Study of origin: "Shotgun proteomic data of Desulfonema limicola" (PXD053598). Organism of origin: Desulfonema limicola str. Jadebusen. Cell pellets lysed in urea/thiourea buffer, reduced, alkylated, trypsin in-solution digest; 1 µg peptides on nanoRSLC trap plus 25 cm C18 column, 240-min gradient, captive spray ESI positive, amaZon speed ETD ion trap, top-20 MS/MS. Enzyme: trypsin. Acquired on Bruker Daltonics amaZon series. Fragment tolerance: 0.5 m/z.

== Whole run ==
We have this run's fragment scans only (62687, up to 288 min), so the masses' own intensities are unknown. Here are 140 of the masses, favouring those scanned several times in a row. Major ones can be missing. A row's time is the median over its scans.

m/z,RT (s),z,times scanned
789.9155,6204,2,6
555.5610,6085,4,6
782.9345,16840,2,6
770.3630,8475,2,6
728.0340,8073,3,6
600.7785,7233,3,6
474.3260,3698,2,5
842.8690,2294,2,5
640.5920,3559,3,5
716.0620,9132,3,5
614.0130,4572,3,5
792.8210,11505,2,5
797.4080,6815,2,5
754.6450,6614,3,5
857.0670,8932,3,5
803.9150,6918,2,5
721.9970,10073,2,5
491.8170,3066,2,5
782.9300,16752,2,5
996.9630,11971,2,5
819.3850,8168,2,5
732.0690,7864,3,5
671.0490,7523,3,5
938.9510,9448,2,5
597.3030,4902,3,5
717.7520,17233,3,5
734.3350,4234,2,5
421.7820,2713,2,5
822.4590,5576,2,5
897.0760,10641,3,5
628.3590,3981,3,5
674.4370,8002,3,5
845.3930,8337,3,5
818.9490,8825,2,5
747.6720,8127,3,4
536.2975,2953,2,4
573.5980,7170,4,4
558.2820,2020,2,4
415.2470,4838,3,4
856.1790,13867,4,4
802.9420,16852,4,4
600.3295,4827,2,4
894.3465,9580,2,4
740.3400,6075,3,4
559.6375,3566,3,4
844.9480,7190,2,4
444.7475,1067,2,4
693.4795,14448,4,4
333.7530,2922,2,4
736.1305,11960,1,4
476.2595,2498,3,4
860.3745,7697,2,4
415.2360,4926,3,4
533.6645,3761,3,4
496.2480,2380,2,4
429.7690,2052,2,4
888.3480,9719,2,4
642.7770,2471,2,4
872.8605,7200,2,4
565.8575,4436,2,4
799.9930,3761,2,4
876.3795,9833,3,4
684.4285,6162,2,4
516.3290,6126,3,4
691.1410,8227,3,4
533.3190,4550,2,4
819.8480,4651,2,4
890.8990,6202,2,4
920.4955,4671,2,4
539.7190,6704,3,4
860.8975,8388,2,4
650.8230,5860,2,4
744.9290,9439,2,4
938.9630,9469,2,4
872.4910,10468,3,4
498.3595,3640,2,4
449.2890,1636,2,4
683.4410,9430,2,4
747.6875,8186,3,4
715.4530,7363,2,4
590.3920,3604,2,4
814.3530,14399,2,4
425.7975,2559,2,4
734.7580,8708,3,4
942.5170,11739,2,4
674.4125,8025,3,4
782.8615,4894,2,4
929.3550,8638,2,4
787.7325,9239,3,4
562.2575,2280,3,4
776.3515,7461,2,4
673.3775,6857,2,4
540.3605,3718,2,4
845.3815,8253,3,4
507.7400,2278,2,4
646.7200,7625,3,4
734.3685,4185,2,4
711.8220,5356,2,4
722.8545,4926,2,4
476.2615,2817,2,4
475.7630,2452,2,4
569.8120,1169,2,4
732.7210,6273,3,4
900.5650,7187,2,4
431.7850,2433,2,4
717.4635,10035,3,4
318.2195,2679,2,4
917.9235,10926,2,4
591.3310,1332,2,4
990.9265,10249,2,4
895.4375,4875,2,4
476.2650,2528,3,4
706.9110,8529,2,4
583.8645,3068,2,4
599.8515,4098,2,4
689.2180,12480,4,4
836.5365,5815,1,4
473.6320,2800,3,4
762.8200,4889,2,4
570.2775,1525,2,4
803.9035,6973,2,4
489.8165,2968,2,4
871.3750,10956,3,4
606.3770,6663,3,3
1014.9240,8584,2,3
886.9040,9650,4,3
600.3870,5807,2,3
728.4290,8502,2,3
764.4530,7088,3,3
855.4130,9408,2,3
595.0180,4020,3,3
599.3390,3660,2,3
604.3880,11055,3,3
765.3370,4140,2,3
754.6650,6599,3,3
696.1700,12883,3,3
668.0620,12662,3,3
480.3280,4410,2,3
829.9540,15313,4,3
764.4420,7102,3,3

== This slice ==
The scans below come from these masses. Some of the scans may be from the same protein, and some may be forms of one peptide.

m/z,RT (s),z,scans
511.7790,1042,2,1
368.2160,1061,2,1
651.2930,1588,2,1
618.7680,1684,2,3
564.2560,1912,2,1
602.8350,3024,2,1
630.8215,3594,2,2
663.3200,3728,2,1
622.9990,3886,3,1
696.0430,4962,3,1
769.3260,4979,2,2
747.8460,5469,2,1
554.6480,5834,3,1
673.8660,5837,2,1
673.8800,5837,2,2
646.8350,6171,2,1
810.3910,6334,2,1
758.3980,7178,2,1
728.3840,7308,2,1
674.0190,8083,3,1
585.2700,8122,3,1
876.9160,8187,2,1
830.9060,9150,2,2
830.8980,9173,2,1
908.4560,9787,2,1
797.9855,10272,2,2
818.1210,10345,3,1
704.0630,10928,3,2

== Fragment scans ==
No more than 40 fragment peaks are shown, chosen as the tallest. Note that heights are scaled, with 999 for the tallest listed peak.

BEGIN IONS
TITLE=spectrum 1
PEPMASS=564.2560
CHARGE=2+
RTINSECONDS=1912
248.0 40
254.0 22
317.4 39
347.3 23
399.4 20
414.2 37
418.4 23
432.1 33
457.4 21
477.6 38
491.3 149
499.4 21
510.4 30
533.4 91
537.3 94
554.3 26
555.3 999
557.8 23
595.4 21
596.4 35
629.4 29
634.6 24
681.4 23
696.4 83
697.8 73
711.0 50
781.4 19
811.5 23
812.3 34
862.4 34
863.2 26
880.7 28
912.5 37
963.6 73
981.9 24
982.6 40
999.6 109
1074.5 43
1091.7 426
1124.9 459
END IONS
Interpreted peaks: 317.4 -> b4, 347.3 -> y3, 414.2 -> b5-H2O, 418.4 -> y4, 432.1 -> b5, 491.3 -> y9-H2O++, 533.4 -> y5, 555.3 -> prec-H2O++, 595.4 -> b6, 696.4 -> y6, 781.4 -> b8, 811.5 -> y7, 862.4 -> b9-H2O, 912.5 -> y8, 963.6 -> b10-H2O, 982.6 -> y9-NH3, 999.6 -> y9
Assignment: AGSTDYDAVTK, 0.99
Protein: Amino acid ABC transporter, substrate-binding protein (dnl_54780, A0A975GIZ1)

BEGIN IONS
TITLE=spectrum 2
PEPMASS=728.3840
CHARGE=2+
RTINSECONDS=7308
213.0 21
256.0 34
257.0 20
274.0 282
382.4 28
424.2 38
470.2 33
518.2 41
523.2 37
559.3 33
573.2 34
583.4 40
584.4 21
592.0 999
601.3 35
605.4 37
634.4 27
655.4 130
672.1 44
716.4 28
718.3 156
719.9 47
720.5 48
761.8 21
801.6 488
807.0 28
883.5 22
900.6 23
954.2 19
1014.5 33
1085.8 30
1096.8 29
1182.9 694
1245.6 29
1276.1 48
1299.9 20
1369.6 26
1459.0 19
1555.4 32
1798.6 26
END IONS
Interpreted peaks: 274.0 -> b2 or y2, 424.2 -> b4-H2O, 518.2 -> y4, 592.0 -> y11++, 605.4 -> y5, 655.4 -> b6, 672.1 -> y12++, 801.6 -> y7, 883.5 -> y8-NH3, 900.6 -> y8, 1014.5 -> y9, 1085.8 -> y10, 1182.9 -> y11
Assignment: IC(cam)PANVPVSMLVR, 0.99
Protein: Ion-translocating oxidoreductase complex, subunit C (rnfC2, A0A975GG94)

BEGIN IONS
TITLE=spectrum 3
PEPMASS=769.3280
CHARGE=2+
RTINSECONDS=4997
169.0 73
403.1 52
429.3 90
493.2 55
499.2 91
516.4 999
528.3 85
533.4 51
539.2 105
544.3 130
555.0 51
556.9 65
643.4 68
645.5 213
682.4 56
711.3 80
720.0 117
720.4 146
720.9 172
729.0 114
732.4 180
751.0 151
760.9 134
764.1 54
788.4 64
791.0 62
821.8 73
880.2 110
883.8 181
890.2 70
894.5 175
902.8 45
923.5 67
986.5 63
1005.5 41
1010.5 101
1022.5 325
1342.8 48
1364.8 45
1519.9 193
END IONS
Interpreted peaks: 516.4 -> y4, 528.3 -> b5, 643.4 -> b6, 645.5 -> y5, 720.0 -> y12++, 732.4 -> y6, 788.4 -> b7-H2O, 1005.5 -> b9-NH3, 1010.5 -> y8, 1022.5 -> b9
Assignment: VPSEDDYSEPPFR, 0.99
Protein: Quinone interacting membrane bound oxidoreductase, subunit B (qmoB, A0A975GFQ6)

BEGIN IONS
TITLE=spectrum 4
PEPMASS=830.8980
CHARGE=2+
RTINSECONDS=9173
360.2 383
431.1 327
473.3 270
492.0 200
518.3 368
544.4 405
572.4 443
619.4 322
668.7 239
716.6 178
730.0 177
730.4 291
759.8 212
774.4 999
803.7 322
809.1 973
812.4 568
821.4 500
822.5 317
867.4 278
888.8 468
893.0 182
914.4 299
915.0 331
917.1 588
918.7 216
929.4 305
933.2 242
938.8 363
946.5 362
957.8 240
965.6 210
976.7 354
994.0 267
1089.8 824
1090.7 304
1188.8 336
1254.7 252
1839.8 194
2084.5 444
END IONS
Interpreted peaks: 473.3 -> b4, 572.4 -> b5, 619.4 -> y5, 774.4 -> y13++, 1089.8 -> y9, 1090.7 -> y9 isotope, 1188.8 -> y10, 1254.7 -> b11
Assignment: IPFDVPYPLPDEMK, 0.90
Protein: Quinone interacting membrane bound oxidoreductase, subunit B (qmoB, A0A975GFQ6)

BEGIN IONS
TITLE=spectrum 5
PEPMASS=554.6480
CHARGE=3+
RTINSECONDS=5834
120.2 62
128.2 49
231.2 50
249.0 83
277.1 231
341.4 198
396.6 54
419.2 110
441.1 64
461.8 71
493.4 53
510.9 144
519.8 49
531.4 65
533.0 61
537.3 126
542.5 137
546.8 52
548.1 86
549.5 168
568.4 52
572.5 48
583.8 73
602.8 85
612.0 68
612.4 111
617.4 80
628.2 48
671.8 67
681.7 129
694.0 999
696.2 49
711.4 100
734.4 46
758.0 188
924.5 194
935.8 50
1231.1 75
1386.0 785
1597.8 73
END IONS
Interpreted peaks: 249.0 -> a2, 277.1 -> b2, 341.4 -> y6++, 419.2 -> y8++, 548.1 -> y11++, 568.4 -> b4, 602.8 -> y12-H2O++, 612.0 -> y12++, 681.7 -> y6, 758.0 -> y14++, 924.5 -> y9, 1386.0 -> y13
Assignment: FEYQAVSGVPIKPVK, 0.99
Protein: Ion-translocating oxidoreductase complex, subunit C (rnfC2, A0A975GG94)

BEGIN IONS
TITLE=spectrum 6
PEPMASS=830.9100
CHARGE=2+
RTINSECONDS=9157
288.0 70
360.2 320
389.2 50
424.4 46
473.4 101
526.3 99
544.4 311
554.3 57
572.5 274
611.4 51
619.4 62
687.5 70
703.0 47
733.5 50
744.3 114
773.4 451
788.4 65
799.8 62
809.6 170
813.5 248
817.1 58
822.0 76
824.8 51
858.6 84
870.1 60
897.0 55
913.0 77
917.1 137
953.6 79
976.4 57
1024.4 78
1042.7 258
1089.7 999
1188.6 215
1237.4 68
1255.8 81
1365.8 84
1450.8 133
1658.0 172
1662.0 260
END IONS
The same precursor as scan 4 and at about the same time. Recurring here: that scan's b4, b5, y5, y9 and y10.
Interpreted peaks: 389.2 -> y3-H2O, 473.4 -> b4, 544.4 -> a5, 554.3 -> b5-H2O, 572.5 -> b5, 619.4 -> y5, 822.0 -> prec-H2O++, 1042.7 -> b9, 1089.7 -> y9, 1188.6 -> y10, 1365.8 -> b12-H2O, 1450.8 -> y12
Assignment: IPFDVPYPLPDEMK, 0.90
Protein: Quinone interacting membrane bound oxidoreductase, subunit B (qmoB, A0A975GFQ6)

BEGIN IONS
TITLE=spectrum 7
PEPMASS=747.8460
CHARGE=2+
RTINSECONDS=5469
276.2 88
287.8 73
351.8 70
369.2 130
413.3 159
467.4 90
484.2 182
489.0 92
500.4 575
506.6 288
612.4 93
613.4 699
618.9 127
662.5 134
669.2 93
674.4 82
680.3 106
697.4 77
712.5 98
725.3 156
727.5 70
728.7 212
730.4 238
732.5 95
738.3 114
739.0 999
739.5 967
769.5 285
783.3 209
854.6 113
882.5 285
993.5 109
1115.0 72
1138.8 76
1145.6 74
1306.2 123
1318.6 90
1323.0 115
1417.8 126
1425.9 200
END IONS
Interpreted peaks: 276.2 -> y2, 369.2 -> b3, 413.3 -> y3, 484.2 -> b4, 500.4 -> y4, 506.6 -> y9++, 613.4 -> y5 or b5, 618.9 -> y11-H2O++, 712.5 -> y6, 739.0 -> prec-H2O++, 769.5 -> y7, 783.3 -> b7, 882.5 -> y8
Assignment: (pyro)-QEQDELGVLSHTR, 0.99
Protein: Acetyl-CoA acetyltransferase (dnl_51930, A0A975BCR7)

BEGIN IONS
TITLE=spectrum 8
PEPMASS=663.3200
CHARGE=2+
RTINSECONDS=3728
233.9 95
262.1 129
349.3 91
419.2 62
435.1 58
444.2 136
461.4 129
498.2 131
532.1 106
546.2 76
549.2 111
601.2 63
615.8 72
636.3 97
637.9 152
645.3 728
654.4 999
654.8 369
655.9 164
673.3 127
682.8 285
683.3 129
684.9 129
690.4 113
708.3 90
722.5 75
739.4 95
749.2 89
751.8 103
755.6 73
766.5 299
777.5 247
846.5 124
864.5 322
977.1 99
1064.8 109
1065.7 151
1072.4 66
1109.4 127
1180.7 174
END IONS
Interpreted peaks: 262.1 -> b2, 349.3 -> b3, 444.2 -> b4-H2O or y4-NH3, 461.4 -> y4, 532.1 -> b5-NH3, 549.2 -> b5, 636.3 -> b6, 654.4 -> prec-H2O++, 690.4 -> y6, 777.5 -> y7, 846.5 -> y8-H2O, 864.5 -> y8, 1064.8 -> y10
Assignment: NFSLSSTQNTVK, 0.99
Protein: Invasin domain-containing protein (dnl_60580, A0A975BE71)

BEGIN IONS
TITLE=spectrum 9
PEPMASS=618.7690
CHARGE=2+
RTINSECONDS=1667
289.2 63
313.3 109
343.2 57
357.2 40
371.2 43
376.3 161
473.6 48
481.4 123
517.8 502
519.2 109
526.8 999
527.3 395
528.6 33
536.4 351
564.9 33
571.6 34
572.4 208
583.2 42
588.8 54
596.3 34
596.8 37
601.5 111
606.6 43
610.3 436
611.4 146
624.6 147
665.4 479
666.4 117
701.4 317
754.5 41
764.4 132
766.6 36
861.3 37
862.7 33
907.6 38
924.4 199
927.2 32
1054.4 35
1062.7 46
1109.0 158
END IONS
Interpreted peaks: 289.2 -> y2, 313.3 -> b3, 376.3 -> y3, 517.8 -> y8-H2O++, 519.2 -> y4-NH3, 526.8 -> y8++, 536.4 -> y4, 572.4 -> b5, 665.4 -> y5, 666.4 -> y5 isotope, 701.4 -> b6, 764.4 -> y6, 861.3 -> b7, 924.4 -> y7, 1062.7 -> b9
Assignment: AIQC(cam)VEC(cam)SNR, 0.99
Protein: Quinone interacting membrane bound oxidoreductase, subunit B (qmoB, A0A975GFQ6)

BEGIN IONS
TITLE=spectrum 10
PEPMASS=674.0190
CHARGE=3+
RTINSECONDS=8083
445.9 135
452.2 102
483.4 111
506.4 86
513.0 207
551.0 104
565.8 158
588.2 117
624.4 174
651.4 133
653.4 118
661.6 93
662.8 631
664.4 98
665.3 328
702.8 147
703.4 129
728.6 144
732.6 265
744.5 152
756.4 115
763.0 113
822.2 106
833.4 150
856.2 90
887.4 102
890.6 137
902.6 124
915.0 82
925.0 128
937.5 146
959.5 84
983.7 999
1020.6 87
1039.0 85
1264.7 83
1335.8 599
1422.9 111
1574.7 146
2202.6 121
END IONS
Interpreted peaks: 445.9 -> y8++, 565.8 -> b10++, 732.6 -> y6, 822.2 -> b7 or y15++, 890.6 -> y8, 937.5 -> b17++
Assignment: NDM(ox)AFVKPPNSAEAKRTK, 0.25; or something else, 0.75
Protein: Type-I restriction modification system methylase (hsdS3, A0A975B7U1), if the peptide is right

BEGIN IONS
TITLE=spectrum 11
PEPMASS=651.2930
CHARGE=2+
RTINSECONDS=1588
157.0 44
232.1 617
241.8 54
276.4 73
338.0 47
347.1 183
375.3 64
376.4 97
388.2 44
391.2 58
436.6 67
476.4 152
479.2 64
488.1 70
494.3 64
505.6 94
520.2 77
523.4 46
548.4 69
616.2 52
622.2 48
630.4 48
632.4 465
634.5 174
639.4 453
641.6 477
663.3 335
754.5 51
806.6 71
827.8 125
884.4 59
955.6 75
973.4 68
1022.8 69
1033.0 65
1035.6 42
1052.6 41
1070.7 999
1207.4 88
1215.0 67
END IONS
Interpreted peaks: 232.1 -> y2, 347.1 -> y3, 391.2 -> a3, 476.4 -> y4, 548.4 -> b4, 622.2 -> y5-NH3, 639.4 -> y5, 663.3 -> b5, 754.5 -> y6, 955.6 -> b7, 1052.6 -> b8-H2O, 1070.7 -> b8
Assignment: YVREDYEDGR, 0.99
Protein: Quinone interacting membrane bound oxidoreductase, subunit B (qmoB, A0A975GFQ6)

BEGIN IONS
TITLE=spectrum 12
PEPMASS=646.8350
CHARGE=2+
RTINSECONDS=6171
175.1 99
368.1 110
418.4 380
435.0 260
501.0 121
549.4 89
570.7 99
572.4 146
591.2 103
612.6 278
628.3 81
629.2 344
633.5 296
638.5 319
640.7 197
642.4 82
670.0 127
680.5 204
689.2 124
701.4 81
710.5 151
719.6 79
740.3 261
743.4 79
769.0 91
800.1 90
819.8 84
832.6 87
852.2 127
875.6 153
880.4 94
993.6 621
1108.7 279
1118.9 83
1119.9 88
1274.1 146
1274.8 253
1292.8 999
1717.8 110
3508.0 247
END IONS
Interpreted peaks: 175.1 -> y1, 418.4 -> y3, 680.5 -> y5, 743.4 -> b7-NH3, 875.6 -> b8, 880.4 -> y7, 993.6 -> y8, 1108.7 -> y9, 1118.9 -> b10
Assignment: ALDISLFDKDR, 0.99
Protein: Ion-translocating oxidoreductase complex, subunit C (rnfC2, A0A975GG94)

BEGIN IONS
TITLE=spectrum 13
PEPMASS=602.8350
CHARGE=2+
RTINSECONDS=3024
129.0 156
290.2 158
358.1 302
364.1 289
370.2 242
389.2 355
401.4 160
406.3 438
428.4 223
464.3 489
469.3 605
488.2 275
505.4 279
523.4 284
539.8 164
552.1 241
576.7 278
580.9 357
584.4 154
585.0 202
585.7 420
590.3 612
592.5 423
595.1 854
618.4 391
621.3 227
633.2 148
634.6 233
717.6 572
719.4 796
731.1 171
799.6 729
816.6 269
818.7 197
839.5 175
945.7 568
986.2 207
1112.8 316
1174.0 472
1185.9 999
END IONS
Interpreted peaks: 389.2 -> b3, 406.3 -> y4, 488.2 -> b4, 505.4 -> y5, 618.4 -> y6, 717.6 -> y7, 799.6 -> b7, 816.6 -> y8, 945.7 -> y9
Assignment: MKEVVIVSGSR, 0.95
Protein: Acetyl-CoA acetyltransferase (dnl_51930, A0A975BCR7)

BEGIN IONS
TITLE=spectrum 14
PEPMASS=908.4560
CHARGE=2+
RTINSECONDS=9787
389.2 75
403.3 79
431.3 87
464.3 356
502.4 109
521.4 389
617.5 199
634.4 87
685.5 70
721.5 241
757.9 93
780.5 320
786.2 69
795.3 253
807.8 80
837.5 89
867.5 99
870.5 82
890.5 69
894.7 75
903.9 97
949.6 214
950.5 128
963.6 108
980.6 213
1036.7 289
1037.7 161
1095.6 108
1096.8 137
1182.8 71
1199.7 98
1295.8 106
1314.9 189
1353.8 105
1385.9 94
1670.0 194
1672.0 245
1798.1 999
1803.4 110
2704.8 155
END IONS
Interpreted peaks: 403.3 -> a4, 431.3 -> b4, 464.3 -> y4, 502.4 -> b5, 521.4 -> y5, 617.5 -> b6, 634.4 -> y6, 721.5 -> y7, 757.9 -> y14-H2O++, 780.5 -> b7, 867.5 -> b8, 949.6 -> y9, 950.5 -> y9 isotope, 963.6 -> b9-NH3, 980.6 -> b9, 1036.7 -> y10, 1037.7 -> y10 isotope, 1095.6 -> b10, 1199.7 -> y11, 1295.8 -> b12, 1314.9 -> y12, 1385.9 -> y13, 1670.0 -> b16
Assignment: IIGFADYSIDSIGSMVK, 0.99
Protein: Quinone interacting membrane bound oxidoreductase, subunit B (qmoB, A0A975GFQ6)

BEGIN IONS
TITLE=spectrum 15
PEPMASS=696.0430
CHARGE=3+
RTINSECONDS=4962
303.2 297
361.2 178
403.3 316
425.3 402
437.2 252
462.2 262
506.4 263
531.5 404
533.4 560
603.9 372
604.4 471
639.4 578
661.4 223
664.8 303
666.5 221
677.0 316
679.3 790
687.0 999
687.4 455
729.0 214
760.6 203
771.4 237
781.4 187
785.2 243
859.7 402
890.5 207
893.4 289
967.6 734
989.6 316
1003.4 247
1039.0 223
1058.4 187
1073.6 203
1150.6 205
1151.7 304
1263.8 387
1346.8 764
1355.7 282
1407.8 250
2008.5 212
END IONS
Interpreted peaks: -
Assignment: no confident match

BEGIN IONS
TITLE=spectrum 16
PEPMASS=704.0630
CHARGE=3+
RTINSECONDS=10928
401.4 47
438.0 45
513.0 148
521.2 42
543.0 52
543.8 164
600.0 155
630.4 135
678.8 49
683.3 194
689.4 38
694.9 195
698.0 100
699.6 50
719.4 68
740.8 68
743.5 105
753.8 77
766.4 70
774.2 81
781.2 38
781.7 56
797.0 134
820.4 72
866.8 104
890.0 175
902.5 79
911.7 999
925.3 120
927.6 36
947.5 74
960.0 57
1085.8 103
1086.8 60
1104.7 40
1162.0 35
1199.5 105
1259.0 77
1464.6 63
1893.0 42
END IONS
Interpreted peaks: 513.0 -> y10++, 600.0 -> b11++, 630.4 -> y6, 698.0 -> prec-H2O+++, 740.8 -> b14++, 743.5 -> y7, 890.0 -> b17++, 911.7 -> y9, 925.3 -> b18++, 1085.8 -> b10, 1086.8 -> b10 isotope
Assignment: ILGLVC(cam)ENDALPALDIAALK picked at isotope +1, 0.55; or ILGLVC(cam)EN(deam)DALPALDIAALK, 0.05; or something else, 0.40
Protein: Quinone interacting membrane bound oxidoreductase, subunit B (qmoB, A0A975GFQ6), if the peptide is right

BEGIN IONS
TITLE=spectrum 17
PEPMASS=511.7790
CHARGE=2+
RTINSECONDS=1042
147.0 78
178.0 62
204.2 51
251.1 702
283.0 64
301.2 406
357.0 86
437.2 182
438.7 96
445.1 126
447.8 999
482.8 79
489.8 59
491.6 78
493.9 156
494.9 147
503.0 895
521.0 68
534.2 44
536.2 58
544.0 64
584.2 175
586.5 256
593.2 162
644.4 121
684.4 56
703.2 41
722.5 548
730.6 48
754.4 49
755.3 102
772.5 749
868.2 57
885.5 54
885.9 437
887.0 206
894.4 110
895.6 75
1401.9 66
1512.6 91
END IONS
Interpreted peaks: 147.0 -> y1, 204.2 -> y2, 251.1 -> b2, 283.0 -> y3-H2O, 301.2 -> y3, 437.2 -> b4, 438.7 -> b8++, 503.0 -> prec-H2O++, 586.5 -> y5, 593.2 -> b5, 684.4 -> y6-NH3, 722.5 -> b6, 754.4 -> y7-H2O, 755.3 -> y7-NH3, 772.5 -> y7, 885.9 -> y8, 887.0 -> y8 isotope
Assignment: HIADREPGK, 0.99
Protein: Hydroxylamine reductase (hcp, A0A975GIJ6)

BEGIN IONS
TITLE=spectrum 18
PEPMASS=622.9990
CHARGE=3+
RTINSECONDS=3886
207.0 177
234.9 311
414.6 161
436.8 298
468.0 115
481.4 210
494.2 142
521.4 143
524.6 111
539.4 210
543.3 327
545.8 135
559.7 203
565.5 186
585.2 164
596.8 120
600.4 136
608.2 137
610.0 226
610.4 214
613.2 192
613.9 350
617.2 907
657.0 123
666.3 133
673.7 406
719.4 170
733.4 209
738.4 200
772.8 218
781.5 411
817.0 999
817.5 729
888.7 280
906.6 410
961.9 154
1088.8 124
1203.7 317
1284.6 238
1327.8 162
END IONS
Interpreted peaks: 234.9 -> b2, 481.4 -> y9++, 521.4 -> b5, 559.7 -> y10++, 565.5 -> y5, 610.0 -> y11++, 617.2 -> prec-H2O+++, 673.7 -> y12++, 733.4 -> b13++ or b7-NH3, 781.5 -> y14++, 817.0 -> y15++, 906.6 -> b8, 1203.7 -> b11
Assignment: YAASQQTRPTVVYVGAR, 0.99
Protein: PilC beta-propeller domain-containing protein (dnl_55950, A0A975BDJ5)

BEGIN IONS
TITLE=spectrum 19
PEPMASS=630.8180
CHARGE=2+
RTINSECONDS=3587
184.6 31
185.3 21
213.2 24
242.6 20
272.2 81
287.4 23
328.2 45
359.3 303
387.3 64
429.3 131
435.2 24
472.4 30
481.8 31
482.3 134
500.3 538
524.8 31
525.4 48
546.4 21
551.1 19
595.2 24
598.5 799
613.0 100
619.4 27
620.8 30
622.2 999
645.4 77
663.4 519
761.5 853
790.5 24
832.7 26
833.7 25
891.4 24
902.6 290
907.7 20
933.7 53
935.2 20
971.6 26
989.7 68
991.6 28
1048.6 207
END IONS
Interpreted peaks: 185.3 -> a2, 213.2 -> b2, 272.2 -> y2, 328.2 -> b3, 359.3 -> y3, 429.3 -> b4, 472.4 -> a5, 482.3 -> b5-H2O, 500.3 -> b5, 524.8 -> y10++, 598.5 -> y6, 622.2 -> prec-H2O++, 645.4 -> b6-H2O, 663.4 -> b6, 761.5 -> y7, 832.7 -> y8, 902.6 -> b9, 933.7 -> y9, 971.6 -> b10-H2O, 989.7 -> b10, 1048.6 -> y10
Assignment: VIDTAYPAASPR, 0.99
Protein: Ion-translocating oxidoreductase complex, subunit C (rnfC2, A0A975GG94)

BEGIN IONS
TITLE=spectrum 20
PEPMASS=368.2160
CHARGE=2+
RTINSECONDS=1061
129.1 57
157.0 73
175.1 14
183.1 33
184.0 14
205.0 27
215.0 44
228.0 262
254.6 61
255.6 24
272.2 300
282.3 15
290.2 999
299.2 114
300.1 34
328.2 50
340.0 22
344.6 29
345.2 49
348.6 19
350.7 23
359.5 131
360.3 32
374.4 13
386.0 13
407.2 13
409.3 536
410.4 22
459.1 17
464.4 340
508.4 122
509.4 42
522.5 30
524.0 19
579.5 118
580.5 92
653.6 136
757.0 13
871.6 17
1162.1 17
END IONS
Interpreted peaks: 129.1 -> a2, 175.1 -> y1, 228.0 -> b3, 254.6 -> y4++, 272.2 -> y2, 290.2 -> y5++, 299.2 -> a4, 340.0 -> y6++, 359.5 -> prec-H2O++, 409.3 -> y3, 410.4 -> y3 isotope, 464.4 -> b5, 508.4 -> y4, 509.4 -> y4 isotope, 579.5 -> y5
Assignment: GVAVHPR, 0.99
Protein: Quinone interacting membrane bound oxidoreductase, subunit B (qmoB, A0A975GFQ6)

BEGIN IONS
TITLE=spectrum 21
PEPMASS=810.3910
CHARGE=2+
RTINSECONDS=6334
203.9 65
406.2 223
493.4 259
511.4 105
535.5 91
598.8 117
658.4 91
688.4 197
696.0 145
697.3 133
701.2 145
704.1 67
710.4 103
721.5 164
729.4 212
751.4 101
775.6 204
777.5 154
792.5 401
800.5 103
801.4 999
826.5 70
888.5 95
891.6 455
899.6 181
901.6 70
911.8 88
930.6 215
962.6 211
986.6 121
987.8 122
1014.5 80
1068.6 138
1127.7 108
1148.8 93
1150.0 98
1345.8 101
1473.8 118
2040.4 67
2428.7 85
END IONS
Interpreted peaks: 406.2 -> y4, 493.4 -> y5, 658.4 -> b6, 710.4 -> y14++, 721.5 -> y7, 729.4 -> b7, 775.6 -> y8-NH3, 792.5 -> y8, 800.5 -> a8, 801.4 -> prec-H2O++, 891.6 -> y9, 899.6 -> b9, 962.6 -> y10, 986.6 -> a10, 1014.5 -> b10, 1127.7 -> b11, 1345.8 -> b13, 1473.8 -> b15
Assignment: ISEEAQAVADLSMAGK, 0.99
Protein: Pre-peptidase C-terminal domain-containing protein (dnl_40510, A0A975GHN1)

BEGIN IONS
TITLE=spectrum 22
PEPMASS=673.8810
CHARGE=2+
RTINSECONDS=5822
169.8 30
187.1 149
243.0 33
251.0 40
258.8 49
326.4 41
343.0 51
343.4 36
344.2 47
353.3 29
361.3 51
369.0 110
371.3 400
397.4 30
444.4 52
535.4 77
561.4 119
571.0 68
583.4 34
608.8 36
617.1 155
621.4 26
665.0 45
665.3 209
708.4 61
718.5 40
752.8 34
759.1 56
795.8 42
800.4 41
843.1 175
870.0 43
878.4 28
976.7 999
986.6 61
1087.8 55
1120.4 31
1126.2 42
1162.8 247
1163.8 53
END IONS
Interpreted peaks: 353.3 -> b4-H2O, 361.3 -> y3, 371.3 -> b4, 561.4 -> y5, 617.1 -> y12++, 621.4 -> b7-H2O, 665.0 -> prec-H2O++, 708.4 -> y6, 976.7 -> y9, 986.6 -> b10, 1162.8 -> y11, 1163.8 -> y11 isotope
Assignment: IAGEPGNFTVTLK, 0.99
Protein: Quinone interacting membrane bound oxidoreductase, subunit B (qmoB, A0A975GFQ6)

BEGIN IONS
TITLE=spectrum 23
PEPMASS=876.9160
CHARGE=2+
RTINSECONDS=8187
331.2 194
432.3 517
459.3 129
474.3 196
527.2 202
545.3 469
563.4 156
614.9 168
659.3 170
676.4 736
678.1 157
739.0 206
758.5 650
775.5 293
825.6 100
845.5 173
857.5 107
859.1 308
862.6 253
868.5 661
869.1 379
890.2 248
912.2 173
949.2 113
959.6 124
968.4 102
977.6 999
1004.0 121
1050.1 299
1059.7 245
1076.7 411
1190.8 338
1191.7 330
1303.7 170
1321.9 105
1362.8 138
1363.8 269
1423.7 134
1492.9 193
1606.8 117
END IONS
Interpreted peaks: 432.3 -> y4, 474.3 -> b4-H2O, 545.3 -> b5-H2O or y5, 563.4 -> b5, 659.3 -> b6-H2O, 676.4 -> y6, 739.0 -> y14++, 758.5 -> b7-H2O or y7-NH3, 775.5 -> y7, 845.5 -> y8-NH3, 862.6 -> y8, 959.6 -> y9-H2O, 977.6 -> y9, 1059.7 -> y10-NH3 or b10-H2O, 1076.7 -> y10, 1190.8 -> y11, 1303.7 -> b12-H2O, 1362.8 -> y13, 1606.8 -> b15
Assignment: EFNTANVDSVMLGLDK, 0.99
Protein: PilC beta-propeller domain-containing protein (dnl_55950, A0A975BDJ5)

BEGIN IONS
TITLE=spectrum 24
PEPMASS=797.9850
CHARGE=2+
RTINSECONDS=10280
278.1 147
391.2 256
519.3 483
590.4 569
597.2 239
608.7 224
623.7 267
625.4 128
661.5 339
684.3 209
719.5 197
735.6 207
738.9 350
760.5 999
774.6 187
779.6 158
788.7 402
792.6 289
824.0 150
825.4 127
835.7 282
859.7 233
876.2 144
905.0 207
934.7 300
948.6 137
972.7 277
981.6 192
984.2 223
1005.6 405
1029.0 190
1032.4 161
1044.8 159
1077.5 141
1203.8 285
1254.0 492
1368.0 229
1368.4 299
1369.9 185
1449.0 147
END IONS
Interpreted peaks: 278.1 -> y2, 391.2 -> y3, 519.3 -> y4, 590.4 -> y5, 623.7 -> b6, 661.5 -> y6, 719.5 -> b7-NH3, 760.5 -> y7, 788.7 -> prec-H2O++, 835.7 -> b8, 859.7 -> y8, 934.7 -> b9, 972.7 -> y9, 1005.6 -> b10, 1254.0 -> y12, 1368.0 -> y13, 1449.0 -> b14
Assignment: VQNPLALVVAAQIMK, 0.99
Protein: Pre-peptidase C-terminal domain-containing protein (dnl_40510, A0A975GHN1)

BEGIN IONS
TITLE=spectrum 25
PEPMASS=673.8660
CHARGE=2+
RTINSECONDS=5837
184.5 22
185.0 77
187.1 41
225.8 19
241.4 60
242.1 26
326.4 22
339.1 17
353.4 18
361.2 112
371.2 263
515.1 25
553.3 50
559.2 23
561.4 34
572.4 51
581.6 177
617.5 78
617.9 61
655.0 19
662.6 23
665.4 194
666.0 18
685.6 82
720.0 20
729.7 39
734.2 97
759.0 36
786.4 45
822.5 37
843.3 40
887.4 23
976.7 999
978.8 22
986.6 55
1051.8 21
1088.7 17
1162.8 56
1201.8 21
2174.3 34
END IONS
Same precursor as scan 22 and at about the same time. The peaks in common include scan 22's b4, b10, y3, y5, y9, y11 and y12++.
Interpreted peaks: 185.0 -> b2, 361.2 -> y3, 371.2 -> b4, 553.3 -> y10++, 561.4 -> y5, 581.6 -> y11++, 617.5 -> y12++, 786.4 -> b8, 822.5 -> y7, 887.4 -> b9, 976.7 -> y9, 986.6 -> b10, 1088.7 -> y10-NH3, 1162.8 -> y11
Assignment: IAGEPGNFTVTLK, 0.99
Protein: Quinone interacting membrane bound oxidoreductase, subunit B (qmoB, A0A975GFQ6)

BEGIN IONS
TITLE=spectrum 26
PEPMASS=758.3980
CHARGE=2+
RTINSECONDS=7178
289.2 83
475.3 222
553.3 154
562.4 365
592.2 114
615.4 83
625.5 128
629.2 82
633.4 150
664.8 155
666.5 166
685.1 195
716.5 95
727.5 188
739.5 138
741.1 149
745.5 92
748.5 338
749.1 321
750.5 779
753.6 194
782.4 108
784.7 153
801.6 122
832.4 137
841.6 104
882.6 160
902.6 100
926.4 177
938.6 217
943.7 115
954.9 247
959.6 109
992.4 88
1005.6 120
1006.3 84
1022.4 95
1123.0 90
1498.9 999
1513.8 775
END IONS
Interpreted peaks: 289.2 -> y2, 475.3 -> y4, 562.4 -> y5, 615.4 -> y6-H2O, 633.4 -> y6, 727.5 -> b8, 749.1 -> prec-H2O++, 902.6 -> y9, 959.6 -> y10
Assignment: AGLAIMGIGVASGENR, 0.95
Protein: Cell division protein FtsZ (ftsZ, A0A975GI93)

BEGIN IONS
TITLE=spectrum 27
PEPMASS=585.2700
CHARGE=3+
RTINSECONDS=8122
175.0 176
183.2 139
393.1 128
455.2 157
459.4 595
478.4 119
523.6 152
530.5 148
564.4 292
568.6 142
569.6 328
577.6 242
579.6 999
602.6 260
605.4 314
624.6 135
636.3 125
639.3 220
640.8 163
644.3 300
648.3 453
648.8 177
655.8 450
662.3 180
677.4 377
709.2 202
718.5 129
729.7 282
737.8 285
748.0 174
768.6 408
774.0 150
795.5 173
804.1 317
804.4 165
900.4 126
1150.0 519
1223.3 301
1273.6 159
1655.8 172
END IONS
Interpreted peaks: 455.2 -> b8++, 459.4 -> y5, 523.6 -> y11++, 530.5 -> y6, 568.6 -> b10-H2O++ or b10-NH3++, 577.6 -> b10++, 579.6 -> prec-H2O+++, 639.3 -> b12-H2O++, 648.3 -> b12++, 709.2 -> b6, 748.0 -> b15++, 768.6 -> y15++, 795.5 -> b16-H2O++, 804.1 -> b16++
Assignment: SMTMEESIEDAAGAALK, 0.90
Protein: Quinone interacting membrane bound oxidoreductase, subunit B (qmoB, A0A975GFQ6)

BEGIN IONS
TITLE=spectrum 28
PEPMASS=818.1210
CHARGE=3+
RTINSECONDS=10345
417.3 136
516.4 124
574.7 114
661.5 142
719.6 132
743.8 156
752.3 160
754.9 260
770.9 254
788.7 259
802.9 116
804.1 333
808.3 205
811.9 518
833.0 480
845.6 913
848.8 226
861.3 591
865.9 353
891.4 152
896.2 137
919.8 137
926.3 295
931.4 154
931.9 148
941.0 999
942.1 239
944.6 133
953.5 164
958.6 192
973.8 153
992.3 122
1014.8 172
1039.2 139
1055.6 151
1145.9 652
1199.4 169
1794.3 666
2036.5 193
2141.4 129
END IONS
Interpreted peaks: 417.3 -> y3, 516.4 -> y4, 719.6 -> b14++, 754.9 -> b15++, 788.7 -> y8, 804.1 -> b16++, 833.0 -> b17++, 845.6 -> y9, 861.3 -> b18++, 931.9 -> b20-H2O++, 941.0 -> b20++, 944.6 -> y10, 2141.4 -> y22
Assignment: VVIALPQSLMQEAGAVGGASGVELR, 0.90
Protein: Ion-translocating oxidoreductase complex, subunit C (rnfC2, A0A975GG94)

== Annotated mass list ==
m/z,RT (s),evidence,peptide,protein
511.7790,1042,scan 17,HIADREPGK,hcp
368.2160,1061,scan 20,GVAVHPR,qmoB
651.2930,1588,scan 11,YVREDYEDGR,qmoB
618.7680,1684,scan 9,AIQC(cam)VEC(cam)SNR,qmoB
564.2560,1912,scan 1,AGSTDYDAVTK,"Amino acid ABC transporter, substrate-binding protein (A0A975GIZ1)"
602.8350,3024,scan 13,MKEVVIVSGSR,Acetyl-CoA acetyltransferase (A0A975BCR7)
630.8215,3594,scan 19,VIDTAYPAASPR,rnfC2
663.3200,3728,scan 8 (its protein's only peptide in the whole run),NFSLSSTQNTVK,Invasin domain-containing protein (A0A975BE71) (rests on one peptide)
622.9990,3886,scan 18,YAASQQTRPTVVYVGAR,PilC beta-propeller domain-containing protein (A0A975BDJ5)
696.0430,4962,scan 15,unassigned,-
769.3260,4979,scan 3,VPSEDDYSEPPFR,qmoB
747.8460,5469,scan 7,(pyro)-QEQDELGVLSHTR,Acetyl-CoA acetyltransferase (A0A975BCR7)
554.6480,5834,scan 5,FEYQAVSGVPIKPVK,rnfC2
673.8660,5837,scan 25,IAGEPGNFTVTLK,qmoB
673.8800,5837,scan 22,IAGEPGNFTVTLK,qmoB
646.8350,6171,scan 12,ALDISLFDKDR,rnfC2
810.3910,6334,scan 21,ISEEAQAVADLSMAGK,Pre-peptidase C-terminal domain-containing protein (A0A975GHN1)
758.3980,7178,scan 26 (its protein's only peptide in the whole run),AGLAIMGIGVASGENR,ftsZ (rests on one peptide)
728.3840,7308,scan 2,IC(cam)PANVPVSMLVR,rnfC2
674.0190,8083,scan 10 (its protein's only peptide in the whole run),NDM(ox)AFVKPPNSAEAKRTK (only a guess),"hsdS3, if the peptide is right (rests on one peptide)"
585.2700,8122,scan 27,SMTMEESIEDAAGAALK,qmoB
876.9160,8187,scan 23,EFNTANVDSVMLGLDK,PilC beta-propeller domain-containing protein (A0A975BDJ5)
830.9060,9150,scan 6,IPFDVPYPLPDEMK,qmoB
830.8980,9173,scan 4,IPFDVPYPLPDEMK,qmoB
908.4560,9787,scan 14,IIGFADYSIDSIGSMVK,qmoB
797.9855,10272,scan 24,VQNPLALVVAAQIMK,Pre-peptidase C-terminal domain-containing protein (A0A975GHN1)
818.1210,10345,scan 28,VVIALPQSLMQEAGAVGGASGVELR,rnfC2
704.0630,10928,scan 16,ILGLVC(cam)ENDALPALDIAALK picked at isotope +1 (uncertain),"qmoB, if the peptide is right"

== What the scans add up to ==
- Scans 2, 5, 12, 19 and 28: 5 peptides of Ion-translocating oxidoreductase complex, subunit C (rnfC2, A0A975GG94). These scans cover residues 14-28, 191-227, 301-311 and 362-374 of its 432 residues.
- Scans 3, 4, 6, 9, 11, 14, 20, 22, 25 and 27: 8 peptides of Quinone interacting membrane bound oxidoreductase, subunit B (qmoB, A0A975GFQ6). These scans cover residues 231-243, 249-262, 388-397, 522-555, 613-629 and 633-645 of its 778 residues. Scan 16 may belong here too.
- Scans 7 and 13: 2 peptides of Acetyl-CoA acetyltransferase (dnl_51930, A0A975BCR7). These scans cover residues 1-11 and 211-223 of its 429 residues.
- Scans 18 and 23: 2 peptides of PilC beta-propeller domain-containing protein (dnl_55950, A0A975BDJ5). These scans cover residues 791-806 and 900-916 of its 1373 residues.
- Scans 21 and 24: 2 peptides of Pre-peptidase C-terminal domain-containing protein (dnl_40510, A0A975GHN1). These scans cover residues 38-53 and 61-75 of its 234 residues.